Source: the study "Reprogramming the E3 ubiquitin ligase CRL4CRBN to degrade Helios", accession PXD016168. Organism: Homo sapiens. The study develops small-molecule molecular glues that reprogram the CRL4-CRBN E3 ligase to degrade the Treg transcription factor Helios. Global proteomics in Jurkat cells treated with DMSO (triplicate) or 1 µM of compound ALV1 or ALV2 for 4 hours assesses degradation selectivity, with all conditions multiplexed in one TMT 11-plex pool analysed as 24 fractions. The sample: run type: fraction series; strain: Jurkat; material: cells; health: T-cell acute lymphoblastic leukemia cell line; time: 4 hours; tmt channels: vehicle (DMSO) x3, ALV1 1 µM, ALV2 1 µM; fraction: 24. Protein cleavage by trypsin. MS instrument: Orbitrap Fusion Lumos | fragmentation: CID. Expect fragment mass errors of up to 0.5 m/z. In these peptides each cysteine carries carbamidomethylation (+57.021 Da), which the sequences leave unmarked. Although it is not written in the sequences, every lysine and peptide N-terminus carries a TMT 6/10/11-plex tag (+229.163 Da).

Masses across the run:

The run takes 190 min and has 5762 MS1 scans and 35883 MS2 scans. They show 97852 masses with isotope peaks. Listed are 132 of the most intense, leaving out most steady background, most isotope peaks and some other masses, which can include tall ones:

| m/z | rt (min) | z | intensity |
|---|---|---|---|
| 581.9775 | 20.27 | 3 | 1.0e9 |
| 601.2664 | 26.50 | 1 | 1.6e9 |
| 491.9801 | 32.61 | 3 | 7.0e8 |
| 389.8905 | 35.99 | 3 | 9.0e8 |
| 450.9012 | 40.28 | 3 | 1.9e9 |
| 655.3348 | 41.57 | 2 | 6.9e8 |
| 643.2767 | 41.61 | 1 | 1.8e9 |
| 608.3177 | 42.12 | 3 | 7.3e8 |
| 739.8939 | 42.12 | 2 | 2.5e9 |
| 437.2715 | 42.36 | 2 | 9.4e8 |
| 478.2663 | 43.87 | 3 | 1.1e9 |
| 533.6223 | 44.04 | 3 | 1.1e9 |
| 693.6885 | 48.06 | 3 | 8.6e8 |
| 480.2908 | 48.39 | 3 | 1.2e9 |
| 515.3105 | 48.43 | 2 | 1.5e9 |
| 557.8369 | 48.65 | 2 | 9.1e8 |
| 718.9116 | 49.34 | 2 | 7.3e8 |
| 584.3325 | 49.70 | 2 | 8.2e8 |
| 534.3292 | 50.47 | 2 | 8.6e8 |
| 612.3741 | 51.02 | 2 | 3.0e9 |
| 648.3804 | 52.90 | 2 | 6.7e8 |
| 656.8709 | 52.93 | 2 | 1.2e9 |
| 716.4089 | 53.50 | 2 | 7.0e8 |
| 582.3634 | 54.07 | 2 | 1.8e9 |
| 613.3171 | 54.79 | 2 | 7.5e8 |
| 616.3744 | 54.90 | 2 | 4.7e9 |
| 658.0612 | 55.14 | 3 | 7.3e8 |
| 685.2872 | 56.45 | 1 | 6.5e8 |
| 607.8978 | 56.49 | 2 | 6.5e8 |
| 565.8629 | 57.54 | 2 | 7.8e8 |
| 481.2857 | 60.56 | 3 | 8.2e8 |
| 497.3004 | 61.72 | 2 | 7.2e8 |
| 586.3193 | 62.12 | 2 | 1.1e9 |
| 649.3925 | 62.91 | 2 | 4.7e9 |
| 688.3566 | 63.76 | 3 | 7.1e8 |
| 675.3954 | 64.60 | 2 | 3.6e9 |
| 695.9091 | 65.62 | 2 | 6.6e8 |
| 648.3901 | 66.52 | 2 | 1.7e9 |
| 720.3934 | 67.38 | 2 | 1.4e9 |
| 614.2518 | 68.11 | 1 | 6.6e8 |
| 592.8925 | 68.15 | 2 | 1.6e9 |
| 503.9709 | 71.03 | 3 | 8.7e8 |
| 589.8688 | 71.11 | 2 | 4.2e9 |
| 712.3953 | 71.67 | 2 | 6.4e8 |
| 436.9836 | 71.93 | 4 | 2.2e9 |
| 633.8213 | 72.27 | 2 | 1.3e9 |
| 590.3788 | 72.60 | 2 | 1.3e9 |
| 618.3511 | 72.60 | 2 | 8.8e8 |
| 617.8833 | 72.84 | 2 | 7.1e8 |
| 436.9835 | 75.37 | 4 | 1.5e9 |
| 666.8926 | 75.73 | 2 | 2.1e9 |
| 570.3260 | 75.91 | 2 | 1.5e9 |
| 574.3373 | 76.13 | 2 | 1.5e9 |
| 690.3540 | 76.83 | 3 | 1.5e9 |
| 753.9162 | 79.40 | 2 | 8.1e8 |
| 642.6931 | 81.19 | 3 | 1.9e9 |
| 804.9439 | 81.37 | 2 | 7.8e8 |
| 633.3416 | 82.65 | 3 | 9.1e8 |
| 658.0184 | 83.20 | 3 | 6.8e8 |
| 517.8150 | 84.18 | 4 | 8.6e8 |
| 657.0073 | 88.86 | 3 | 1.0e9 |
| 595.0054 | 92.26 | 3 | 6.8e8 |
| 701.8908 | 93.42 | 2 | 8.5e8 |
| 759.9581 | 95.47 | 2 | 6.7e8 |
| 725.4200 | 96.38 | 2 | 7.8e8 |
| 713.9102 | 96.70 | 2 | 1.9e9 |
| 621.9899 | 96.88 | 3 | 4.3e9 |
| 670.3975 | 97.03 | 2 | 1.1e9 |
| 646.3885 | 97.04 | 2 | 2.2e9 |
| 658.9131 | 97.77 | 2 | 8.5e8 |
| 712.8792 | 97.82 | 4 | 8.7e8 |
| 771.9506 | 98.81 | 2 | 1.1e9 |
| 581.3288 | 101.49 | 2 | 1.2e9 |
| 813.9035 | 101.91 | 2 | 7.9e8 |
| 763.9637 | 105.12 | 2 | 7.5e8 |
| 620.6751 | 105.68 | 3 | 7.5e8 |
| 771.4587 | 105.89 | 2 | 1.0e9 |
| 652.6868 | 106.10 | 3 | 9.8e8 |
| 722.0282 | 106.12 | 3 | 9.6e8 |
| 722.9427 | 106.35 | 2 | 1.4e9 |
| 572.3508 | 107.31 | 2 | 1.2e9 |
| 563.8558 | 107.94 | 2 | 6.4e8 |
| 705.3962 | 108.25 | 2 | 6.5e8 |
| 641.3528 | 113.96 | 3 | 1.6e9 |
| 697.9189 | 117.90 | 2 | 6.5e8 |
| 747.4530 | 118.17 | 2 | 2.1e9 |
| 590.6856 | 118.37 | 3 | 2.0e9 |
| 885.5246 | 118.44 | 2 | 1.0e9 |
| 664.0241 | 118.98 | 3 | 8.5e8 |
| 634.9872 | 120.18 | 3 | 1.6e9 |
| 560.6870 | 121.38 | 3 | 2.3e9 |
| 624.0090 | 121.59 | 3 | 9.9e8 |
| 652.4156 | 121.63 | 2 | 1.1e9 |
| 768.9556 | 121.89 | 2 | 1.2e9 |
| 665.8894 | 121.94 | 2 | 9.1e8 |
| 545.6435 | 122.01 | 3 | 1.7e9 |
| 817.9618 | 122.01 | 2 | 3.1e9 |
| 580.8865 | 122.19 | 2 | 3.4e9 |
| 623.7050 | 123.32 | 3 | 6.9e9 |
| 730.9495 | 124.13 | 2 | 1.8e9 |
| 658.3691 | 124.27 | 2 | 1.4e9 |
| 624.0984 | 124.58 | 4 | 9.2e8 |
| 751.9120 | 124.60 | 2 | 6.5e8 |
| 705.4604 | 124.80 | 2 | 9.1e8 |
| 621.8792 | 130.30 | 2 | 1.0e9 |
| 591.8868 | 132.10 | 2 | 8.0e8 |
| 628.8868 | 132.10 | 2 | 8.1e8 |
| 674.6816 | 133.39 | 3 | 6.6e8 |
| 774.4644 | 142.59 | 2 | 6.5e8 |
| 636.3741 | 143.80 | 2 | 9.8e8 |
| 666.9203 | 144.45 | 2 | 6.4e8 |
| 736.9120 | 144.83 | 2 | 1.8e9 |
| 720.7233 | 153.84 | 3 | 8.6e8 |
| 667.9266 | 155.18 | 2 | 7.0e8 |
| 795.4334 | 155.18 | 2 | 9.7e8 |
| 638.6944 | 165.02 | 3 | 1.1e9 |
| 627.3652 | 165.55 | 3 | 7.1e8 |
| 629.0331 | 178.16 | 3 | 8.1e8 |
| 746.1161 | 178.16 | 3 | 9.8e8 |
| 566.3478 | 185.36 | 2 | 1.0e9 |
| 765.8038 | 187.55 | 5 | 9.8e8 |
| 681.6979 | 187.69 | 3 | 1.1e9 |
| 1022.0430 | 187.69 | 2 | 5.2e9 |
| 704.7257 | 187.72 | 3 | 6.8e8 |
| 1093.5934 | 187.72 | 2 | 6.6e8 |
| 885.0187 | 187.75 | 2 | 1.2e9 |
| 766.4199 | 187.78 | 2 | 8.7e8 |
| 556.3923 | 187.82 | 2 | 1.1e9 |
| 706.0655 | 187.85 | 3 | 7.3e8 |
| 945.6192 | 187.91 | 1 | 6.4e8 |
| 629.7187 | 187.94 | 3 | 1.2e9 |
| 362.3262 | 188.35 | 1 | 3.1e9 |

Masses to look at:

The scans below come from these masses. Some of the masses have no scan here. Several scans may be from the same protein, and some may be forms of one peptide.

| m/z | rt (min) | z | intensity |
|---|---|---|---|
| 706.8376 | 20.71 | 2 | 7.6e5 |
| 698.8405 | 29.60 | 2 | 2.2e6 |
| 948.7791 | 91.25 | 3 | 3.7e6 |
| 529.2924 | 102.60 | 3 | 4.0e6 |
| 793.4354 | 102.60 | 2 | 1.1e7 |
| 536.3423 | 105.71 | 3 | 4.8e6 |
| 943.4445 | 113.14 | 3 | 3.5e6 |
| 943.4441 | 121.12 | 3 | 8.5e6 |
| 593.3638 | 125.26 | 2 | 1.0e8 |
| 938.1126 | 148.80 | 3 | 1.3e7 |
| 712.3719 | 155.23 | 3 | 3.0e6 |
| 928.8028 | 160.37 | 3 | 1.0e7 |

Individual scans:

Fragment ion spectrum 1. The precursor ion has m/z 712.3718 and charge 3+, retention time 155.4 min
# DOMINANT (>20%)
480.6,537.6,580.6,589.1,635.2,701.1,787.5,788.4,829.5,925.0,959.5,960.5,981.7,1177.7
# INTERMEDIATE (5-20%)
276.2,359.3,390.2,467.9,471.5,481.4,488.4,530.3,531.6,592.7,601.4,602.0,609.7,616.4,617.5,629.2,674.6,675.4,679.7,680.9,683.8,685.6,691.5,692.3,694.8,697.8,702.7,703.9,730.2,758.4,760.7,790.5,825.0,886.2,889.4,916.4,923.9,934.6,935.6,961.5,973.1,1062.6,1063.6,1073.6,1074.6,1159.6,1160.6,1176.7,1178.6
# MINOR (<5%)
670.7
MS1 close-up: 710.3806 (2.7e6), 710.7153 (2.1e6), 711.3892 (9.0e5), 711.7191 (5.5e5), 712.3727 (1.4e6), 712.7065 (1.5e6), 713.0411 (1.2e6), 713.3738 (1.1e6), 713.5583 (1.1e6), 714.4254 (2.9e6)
Candidate: IDDTIFQNPM[Oxidation]VQEAIR
Posterior probability: 0.99
Peak identities: {"y(8)++": 480.6, "y(8)+": 959.5, "b(5)+": 787.5, "b(8)++": 589.1, "b(5)+ 13C": 788.4, "y(9)++": 537.6, "b(6)+": 934.6, "b(8)+": 1176.7, "b(6)++": 467.9, "y(5)+": 616.4, "b(7)+": 1062.6, "y(9)+": 1073.6, "y(4)+": 488.4, "y(10)++": 601.4, "b(8)-NH3+": 1159.6, "b(11)++": 760.7, "y(5)+ 13C": 617.5, "y(3)+": 359.3}

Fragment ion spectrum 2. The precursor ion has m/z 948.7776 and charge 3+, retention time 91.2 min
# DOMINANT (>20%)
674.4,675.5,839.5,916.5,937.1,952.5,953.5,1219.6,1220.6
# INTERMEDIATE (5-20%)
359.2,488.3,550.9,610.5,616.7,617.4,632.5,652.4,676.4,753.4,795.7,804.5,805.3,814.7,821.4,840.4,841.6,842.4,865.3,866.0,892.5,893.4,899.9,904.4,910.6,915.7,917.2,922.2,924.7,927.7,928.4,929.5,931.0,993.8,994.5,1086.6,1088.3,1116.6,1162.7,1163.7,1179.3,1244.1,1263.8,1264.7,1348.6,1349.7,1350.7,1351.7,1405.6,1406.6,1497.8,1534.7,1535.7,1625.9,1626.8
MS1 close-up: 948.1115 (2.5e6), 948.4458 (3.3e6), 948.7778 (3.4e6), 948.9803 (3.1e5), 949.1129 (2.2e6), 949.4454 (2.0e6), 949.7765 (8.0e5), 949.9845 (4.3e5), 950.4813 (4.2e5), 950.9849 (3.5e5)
Candidate: EESTYLPLTSM[Oxidation]QPTEAM[Oxidation]GEEPSR
Posterior probability: 0.99
Peak identities: {"y(11)+": 1219.6, "y(6)+ or y(12)++": 674.4, "b(5)+": 839.5, "b(6)+": 952.5, "y(11)+ 13C": 1220.6, "b(5)+ 13C": 840.4, "y(4)+ or b(2)+": 488.3, "y(3)+ or b(1)+": 359.2, "b(8)+": 1162.7, "y(7)+": 821.4, "y(8)+": 892.5, "y(11)++": 610.5, "y(18)-H2O++": 994.5, "b(9)+": 1263.8, "b(12)+": 1625.9, "b(8)+ 13C": 1163.7, "y(5)+": 617.4, "b(9)++": 632.5, "y(8)+ 13C": 893.4, "b(11)+": 1497.8}

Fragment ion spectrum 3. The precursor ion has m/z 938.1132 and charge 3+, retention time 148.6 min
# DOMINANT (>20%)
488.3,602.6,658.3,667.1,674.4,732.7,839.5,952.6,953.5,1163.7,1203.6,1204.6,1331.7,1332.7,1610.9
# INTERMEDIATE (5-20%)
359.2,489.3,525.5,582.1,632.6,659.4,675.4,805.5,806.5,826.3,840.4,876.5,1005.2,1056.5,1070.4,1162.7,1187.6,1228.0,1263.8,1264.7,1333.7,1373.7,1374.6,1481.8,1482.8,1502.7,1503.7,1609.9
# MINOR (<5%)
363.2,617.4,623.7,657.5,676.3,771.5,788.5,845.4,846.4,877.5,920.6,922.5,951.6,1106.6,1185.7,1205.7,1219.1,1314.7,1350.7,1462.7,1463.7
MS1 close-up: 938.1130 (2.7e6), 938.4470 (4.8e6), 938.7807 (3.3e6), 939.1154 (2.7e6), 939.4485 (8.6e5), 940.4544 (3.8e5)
Against scan 2, the neutral mass is about 31.99 Da lighter. Shared peaks include that scan's b(5)+, b(6)+, b(8)+, b(9)+, b(9)++ and y(5)+.
Candidate: EESTYLPLTSMQPTEAMGEEPSR
Posterior probability: 0.99
Peak identities: {"b(6)+": 952.6, "y(11)+": 1203.6, "b(4)-H2O+": 658.3, "b(6)+ 13C": 953.5, "y(11)+ 13C": 1204.6, "y(6)+": 674.4, "y(4)+ or b(2)+": 488.3, "y(11)++": 602.6, "b(11)-H2O++": 732.7, "b(10)-H2O+": 1332.7, "b(5)+": 839.5, "y(12)+": 1331.7, "b(12)+": 1609.9, "y(3)+ or b(1)+": 359.2, "b(12)++ or y(7)+": 805.5, "b(17)++": 1070.4, "y(8)+": 876.5, "b(8)+": 1162.7, "b(9)++": 632.6, "b(7)++": 525.5, "y(6)+ 13C": 675.4, "b(9)+": 1263.8, "b(4)-H2O+ 13C": 659.4, "b(9)+ 13C": 1264.7, "b(8)++": 582.1, "y(22)++ or b(20)++": 1228.0, "b(11)+ 13C": 1482.8, "b(5)+ 13C": 840.4, "b(11)+": 1481.8, "b(10)-H2O+ 13C": 1333.7, "y(8)+ 13C": 877.5, "b(10)+": 1350.7, "y(11)-H2O+": 1185.7, "y(12)-NH3+": 1314.7, "y(5)+": 617.4, "y(13)+": 1462.7, "y(10)+": 1106.6}

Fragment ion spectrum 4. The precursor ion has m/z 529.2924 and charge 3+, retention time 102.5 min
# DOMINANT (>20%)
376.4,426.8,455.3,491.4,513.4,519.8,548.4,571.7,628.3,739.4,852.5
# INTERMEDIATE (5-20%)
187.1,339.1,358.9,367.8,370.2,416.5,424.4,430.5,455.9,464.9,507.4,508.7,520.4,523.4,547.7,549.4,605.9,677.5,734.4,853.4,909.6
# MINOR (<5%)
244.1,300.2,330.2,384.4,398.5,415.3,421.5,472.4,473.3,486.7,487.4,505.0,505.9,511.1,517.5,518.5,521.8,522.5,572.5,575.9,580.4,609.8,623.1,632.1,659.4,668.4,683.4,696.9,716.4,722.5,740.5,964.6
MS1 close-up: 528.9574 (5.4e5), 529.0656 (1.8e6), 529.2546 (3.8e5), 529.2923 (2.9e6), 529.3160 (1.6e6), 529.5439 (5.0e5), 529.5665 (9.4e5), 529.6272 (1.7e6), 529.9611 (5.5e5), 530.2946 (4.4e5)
Candidate: AGFYALGEGDK
Posterior probability: 0.99
Peak identities: {"y(3)+": 548.4, "b(8)++": 519.8, "b(6)++": 426.8, "b(7)++": 455.3, "b(6)+": 852.5, "b(5)+": 739.4, "y(2)+": 491.4, "y(1)+": 376.4, "y(5)+": 734.4, "y(5)++": 367.8, "precursor-H2O+++": 523.4, "y(5)-H2O++": 358.9, "b(5)++": 370.2, "y(6)++": 424.4, "y(4)+": 677.5, "b(7)+": 909.6, "b(6)+ 13C": 853.4, "y(3)+ 13C": 549.4, "b(4)+": 668.4, "y(5)-H2O+": 716.4, "b(3)-H2O+": 487.4, "b(5)+ 13C": 740.5, "y(2)-H2O+": 473.3, "y(4)-H2O+": 659.4}

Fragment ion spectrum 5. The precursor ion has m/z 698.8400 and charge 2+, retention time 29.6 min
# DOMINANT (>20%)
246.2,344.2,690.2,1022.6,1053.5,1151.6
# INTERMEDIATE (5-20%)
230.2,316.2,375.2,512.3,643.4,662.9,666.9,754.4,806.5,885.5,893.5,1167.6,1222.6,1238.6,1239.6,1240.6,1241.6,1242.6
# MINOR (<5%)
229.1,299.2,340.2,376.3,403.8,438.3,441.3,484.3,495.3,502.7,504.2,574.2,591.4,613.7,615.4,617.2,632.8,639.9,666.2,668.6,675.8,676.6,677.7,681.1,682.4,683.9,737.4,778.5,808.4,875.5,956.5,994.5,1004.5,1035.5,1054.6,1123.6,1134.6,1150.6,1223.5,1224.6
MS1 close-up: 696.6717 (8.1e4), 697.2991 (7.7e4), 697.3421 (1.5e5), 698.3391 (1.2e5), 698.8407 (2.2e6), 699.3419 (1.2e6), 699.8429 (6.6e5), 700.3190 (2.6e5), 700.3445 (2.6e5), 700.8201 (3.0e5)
Candidate: NPAMYSEEAR
Posterior probability: 0.99
Peak identities: {"y(9)+": 1053.5, "b(8)+": 1151.6, "b(1)+": 344.2, "b(7)+": 1022.6, "precursor-H2O++": 690.2, "y(2)+": 246.2, "b(4)+": 643.4, "b(5)+": 806.5, "b(9)+": 1222.6, "a(1)+": 316.2, "y(7)+": 885.5, "b(3)+": 512.3, "y(3)+": 375.2, "y(6)+": 754.4, "b(6)+": 893.5, "y(9)+ 13C": 1054.6, "y(5)+": 591.4, "a(8)+": 1123.6, "y(8)+": 956.5, "b(7)-H2O+": 1004.5, "b(2)+": 441.3, "y(2)-NH3+": 229.1, "b(3)-NH3+": 495.3, "a(5)+": 778.5, "a(3)+": 484.3, "b(6)-H2O+": 875.5, "y(3)+ 13C": 376.3, "b(9)+ 13C": 1223.5}

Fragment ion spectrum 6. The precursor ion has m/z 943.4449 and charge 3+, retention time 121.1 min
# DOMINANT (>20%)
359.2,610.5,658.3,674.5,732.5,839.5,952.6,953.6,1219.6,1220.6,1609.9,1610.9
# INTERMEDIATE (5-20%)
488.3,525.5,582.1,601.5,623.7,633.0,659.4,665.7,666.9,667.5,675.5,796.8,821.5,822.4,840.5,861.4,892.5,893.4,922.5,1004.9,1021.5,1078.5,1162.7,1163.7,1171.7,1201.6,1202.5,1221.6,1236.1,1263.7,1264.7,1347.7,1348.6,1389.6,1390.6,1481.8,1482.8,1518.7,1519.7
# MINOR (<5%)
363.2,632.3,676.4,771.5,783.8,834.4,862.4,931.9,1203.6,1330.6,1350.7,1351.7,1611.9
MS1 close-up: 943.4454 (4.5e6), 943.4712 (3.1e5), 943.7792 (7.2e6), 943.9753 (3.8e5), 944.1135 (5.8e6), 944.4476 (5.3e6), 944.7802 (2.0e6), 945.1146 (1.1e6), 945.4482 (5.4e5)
Compared with scan 2, the neutral mass is about 16.00 Da lighter. Shared peaks include scan 2's b(5)+, b(6)+, b(8)+, b(9)+, y(7)+, y(8)+, y(11)+ and y(11)++. Shifted by that mass: scan 2's b(11)+ to 1481.8, b(12)+ to 1609.9.
Candidate: EESTYLPLTSMQPTEAM[Oxidation]GEEPSR
Posterior probability: 0.99
Peak identities: {"b(6)+": 952.6, "y(11)+": 1219.6, "y(11)+ 13C": 1220.6, "b(6)+ 13C": 953.6, "y(11)++": 610.5, "b(12)+": 1609.9, "b(5)+": 839.5, "y(6)+ or y(12)++": 674.5, "b(11)-H2O++": 732.5, "y(3)+ or b(1)+": 359.2, "y(4)+ or b(2)+": 488.3, "y(12)+": 1347.7, "y(12)+ 13C": 1348.6, "b(8)+": 1162.7, "y(8)+": 892.5, "y(7)+": 821.5, "b(7)++": 525.5, "b(8)+ 13C": 1163.7, "b(8)++": 582.1, "b(9)+": 1263.7, "b(9)+ 13C": 1264.7, "b(5)+ 13C": 840.5, "y(8)+ 13C": 893.4, "b(11)+": 1481.8, "y(11)-H2O+": 1201.6, "y(7)+ 13C": 822.4, "y(9)+": 1021.5, "y(11)-H2O++": 601.5, "b(10)+": 1350.7, "y(12)-NH3+": 1330.6, "b(10)+ 13C": 1351.7}

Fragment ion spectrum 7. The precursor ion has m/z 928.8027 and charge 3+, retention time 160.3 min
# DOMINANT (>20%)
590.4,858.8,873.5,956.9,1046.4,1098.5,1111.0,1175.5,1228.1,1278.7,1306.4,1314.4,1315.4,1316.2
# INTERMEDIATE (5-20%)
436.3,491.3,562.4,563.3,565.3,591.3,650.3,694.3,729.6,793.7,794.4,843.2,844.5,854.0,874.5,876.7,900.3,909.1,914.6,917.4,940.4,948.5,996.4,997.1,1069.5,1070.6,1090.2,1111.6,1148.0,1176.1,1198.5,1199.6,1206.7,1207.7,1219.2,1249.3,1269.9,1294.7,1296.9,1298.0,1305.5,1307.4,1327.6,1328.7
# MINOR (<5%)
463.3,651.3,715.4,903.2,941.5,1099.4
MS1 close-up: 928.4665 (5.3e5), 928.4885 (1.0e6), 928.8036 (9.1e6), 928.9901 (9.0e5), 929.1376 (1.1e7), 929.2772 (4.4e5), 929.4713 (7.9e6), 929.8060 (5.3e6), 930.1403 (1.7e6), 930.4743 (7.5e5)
Candidate: TCVPADINKEEEFVEEFNR
Posterior probability: 0.99
Peak identities: {"y(13)++": 956.9, "y(16)++": 1098.5, "b(6)+": 873.5, "b(15)++": 1111.0, "b(16)++": 1175.5, "b(11)++": 858.8, "b(3)+": 590.4, "b(14)++": 1046.4, "b(6)+ 13C": 874.5, "b(2)+": 491.3, "b(10)++": 794.4, "y(4)+": 565.3, "a(3)+": 562.4, "b(18)++": 1305.5, "b(9)++": 729.6, "b(13)++": 996.4, "y(17)++": 1148.0, "y(9)+": 1198.5, "y(11)++": 843.2, "y(3)+": 436.3, "y(8)+": 1069.5, "y(10)+": 1327.6, "b(3)+ 13C": 591.3, "y(8)+ 13C": 1070.6, "y(7)+": 940.4, "y(5)+": 694.3, "a(2)+": 463.3}

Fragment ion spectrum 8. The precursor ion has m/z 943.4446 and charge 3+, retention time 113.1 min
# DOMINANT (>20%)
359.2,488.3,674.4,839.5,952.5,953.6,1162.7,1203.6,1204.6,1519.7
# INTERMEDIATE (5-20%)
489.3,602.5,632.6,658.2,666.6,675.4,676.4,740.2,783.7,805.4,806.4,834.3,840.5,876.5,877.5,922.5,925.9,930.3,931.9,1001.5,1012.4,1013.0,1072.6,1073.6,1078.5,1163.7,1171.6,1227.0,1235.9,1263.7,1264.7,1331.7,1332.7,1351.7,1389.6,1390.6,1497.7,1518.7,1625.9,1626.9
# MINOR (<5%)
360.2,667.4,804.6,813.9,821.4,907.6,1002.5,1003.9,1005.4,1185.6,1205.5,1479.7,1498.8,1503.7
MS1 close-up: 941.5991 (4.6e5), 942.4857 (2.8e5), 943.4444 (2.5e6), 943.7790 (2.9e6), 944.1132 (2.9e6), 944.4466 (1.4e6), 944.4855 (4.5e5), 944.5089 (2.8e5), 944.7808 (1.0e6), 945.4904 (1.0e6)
Same precursor as scan 6, but 8 min earlier. A modification may sit on another residue here, which would move the fragments between the two sites. The peaks in common include scan 6's b(5)+, b(6)+, b(8)+ and b(9)+.
Candidate: EESTYLPLTSM[Oxidation]QPTEAMGEEPSR
Posterior probability: 0.99
Peak identities: {"b(6)+": 952.5, "b(6)+ 13C": 953.6, "y(6)+": 674.4, "y(11)+": 1203.6, "y(4)+ or b(2)+": 488.3, "y(11)+ 13C": 1204.6, "b(5)+": 839.5, "b(8)+": 1162.7, "y(3)+ or b(1)+": 359.2, "b(17)++": 1078.5, "y(7)+": 805.4, "y(8)+": 876.5, "y(6)+ 13C": 675.4, "b(9)+": 1263.7, "b(9)+ 13C": 1264.7, "y(22)++ or b(20)++": 1235.9, "b(8)+ 13C": 1163.7, "b(5)+ 13C": 840.5, "y(15)++": 834.3, "b(12)+": 1625.9, "y(14)++": 783.7, "y(11)++": 602.5, "y(7)+ 13C": 806.4, "y(12)+": 1331.7, "y(13)++": 740.2, "y(8)+ 13C": 877.5, "b(11)+": 1497.7, "y(12)++": 666.6, "b(11)+ 13C": 1498.8, "b(12)-H2O++": 804.6, "b(5)-H2O+": 821.4, "y(9)+": 1005.4, "y(11)-H2O+": 1185.6, "b(11)-H2O+": 1479.7}

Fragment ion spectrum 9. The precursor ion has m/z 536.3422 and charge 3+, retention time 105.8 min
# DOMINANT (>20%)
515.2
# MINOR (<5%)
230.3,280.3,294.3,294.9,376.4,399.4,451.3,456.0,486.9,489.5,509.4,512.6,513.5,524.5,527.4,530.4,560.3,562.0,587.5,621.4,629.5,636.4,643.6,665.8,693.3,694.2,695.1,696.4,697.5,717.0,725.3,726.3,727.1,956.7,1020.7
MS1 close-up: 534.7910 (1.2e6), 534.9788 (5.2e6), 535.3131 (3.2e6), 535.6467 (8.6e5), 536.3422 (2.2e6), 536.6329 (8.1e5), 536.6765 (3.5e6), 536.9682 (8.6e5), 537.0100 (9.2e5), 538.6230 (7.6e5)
Candidate: KPLILVYM[Oxidation]R
Posterior probability: 0.90
Peak identities: {"b(1)++": 294.3, "b(6)++": 562.0, "y(5)+": 697.5, "b(4)++": 456.0, "b(5)++": 512.6, "b(7)++": 643.6}

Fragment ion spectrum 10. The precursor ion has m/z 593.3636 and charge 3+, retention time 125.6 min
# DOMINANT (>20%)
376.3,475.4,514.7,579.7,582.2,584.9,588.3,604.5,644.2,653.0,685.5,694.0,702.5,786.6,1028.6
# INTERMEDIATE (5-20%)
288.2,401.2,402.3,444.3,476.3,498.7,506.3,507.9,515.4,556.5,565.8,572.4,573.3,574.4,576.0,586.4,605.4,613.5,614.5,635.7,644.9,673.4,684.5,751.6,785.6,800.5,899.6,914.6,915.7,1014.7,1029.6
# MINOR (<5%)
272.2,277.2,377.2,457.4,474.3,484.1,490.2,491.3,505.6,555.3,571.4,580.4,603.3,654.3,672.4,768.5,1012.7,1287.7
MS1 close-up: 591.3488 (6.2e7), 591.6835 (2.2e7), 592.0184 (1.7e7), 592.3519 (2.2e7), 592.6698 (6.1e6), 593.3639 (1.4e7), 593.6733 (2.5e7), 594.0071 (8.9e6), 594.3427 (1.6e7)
Candidate: FVVPRTVM[Oxidation]IGGK
Posterior probability: 0.85
Peak identities: {"y(1)+": 376.3, "b(7)++": 514.7, "b(7)+": 1028.6, "b(8)++": 588.3, "a(5)+": 800.5, "b(3)++": 288.2, "b(9)++": 644.9, "b(10)++": 673.4, "b(7)+ 13C": 1029.6, "y(4)-NH3+": 586.4, "y(4)+": 603.3, "b(4)+": 672.4, "y(3)+": 490.2}

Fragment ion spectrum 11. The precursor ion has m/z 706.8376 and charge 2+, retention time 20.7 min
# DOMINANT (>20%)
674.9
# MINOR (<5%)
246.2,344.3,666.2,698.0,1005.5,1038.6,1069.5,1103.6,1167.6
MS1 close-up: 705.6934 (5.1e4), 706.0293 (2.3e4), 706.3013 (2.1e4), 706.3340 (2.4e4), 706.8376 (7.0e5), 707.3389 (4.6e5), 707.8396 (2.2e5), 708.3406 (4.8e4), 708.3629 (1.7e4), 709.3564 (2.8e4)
Against scan 5, this peptide measures about 16.00 Da heavier. The peaks in common include that scan's b(1)+ and y(2)+. Moved by the same mass: scan 5's b(7)+ to 1038.6, b(8)+ to 1167.6, y(9)+ to 1069.5.
Candidate: NPAM[Oxidation]YSEEAR
Posterior probability: 0.90
Peak identities: {"y(9)+": 1069.5, "b(8)+": 1167.6, "b(1)+": 344.3, "precursor-H2O++": 698.0, "y(2)+": 246.2, "b(7)+": 1038.6}

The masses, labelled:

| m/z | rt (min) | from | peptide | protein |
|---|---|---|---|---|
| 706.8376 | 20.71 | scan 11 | NPAM[Oxidation]YSEEAR | XIAP |
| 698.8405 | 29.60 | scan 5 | NPAMYSEEAR | XIAP |
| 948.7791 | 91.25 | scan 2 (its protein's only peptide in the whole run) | EESTYLPLTSM[Oxidation]QPTEAM[Oxidation]GEEPSR | ICAM3 (rests on one peptide) |
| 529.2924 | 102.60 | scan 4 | AGFYALGEGDK | XIAP |
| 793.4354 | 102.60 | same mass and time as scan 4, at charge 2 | AGFYALGEGDK | XIAP |
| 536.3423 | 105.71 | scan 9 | KPLILVYM[Oxidation]R | OTUD6B |
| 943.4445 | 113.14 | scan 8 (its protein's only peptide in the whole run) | EESTYLPLTSM[Oxidation]QPTEAMGEEPSR | ICAM3 (rests on one peptide) |
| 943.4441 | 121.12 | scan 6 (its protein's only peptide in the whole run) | EESTYLPLTSMQPTEAM[Oxidation]GEEPSR | ICAM3 (rests on one peptide) |
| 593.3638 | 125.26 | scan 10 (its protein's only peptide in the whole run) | FVVPRTVM[Oxidation]IGGK | PYGM of Oryctolagus cuniculus, a contaminant (rests on one peptide) |
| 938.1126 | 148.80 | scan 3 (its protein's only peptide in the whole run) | EESTYLPLTSMQPTEAMGEEPSR | ICAM3 (rests on one peptide) |
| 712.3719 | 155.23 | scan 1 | IDDTIFQNPM[Oxidation]VQEAIR | XIAP |
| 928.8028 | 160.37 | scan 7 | TCVPADINKEEEFVEEFNR | XIAP |

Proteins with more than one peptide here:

- Scans 1, 4, 5, 7 and 11: 4 peptides of E3 ubiquitin-protein ligase XIAP (XIAP, P98170). These scans cover residues 11-29, 157-166, 287-297 and 366-381 of its 497 residues.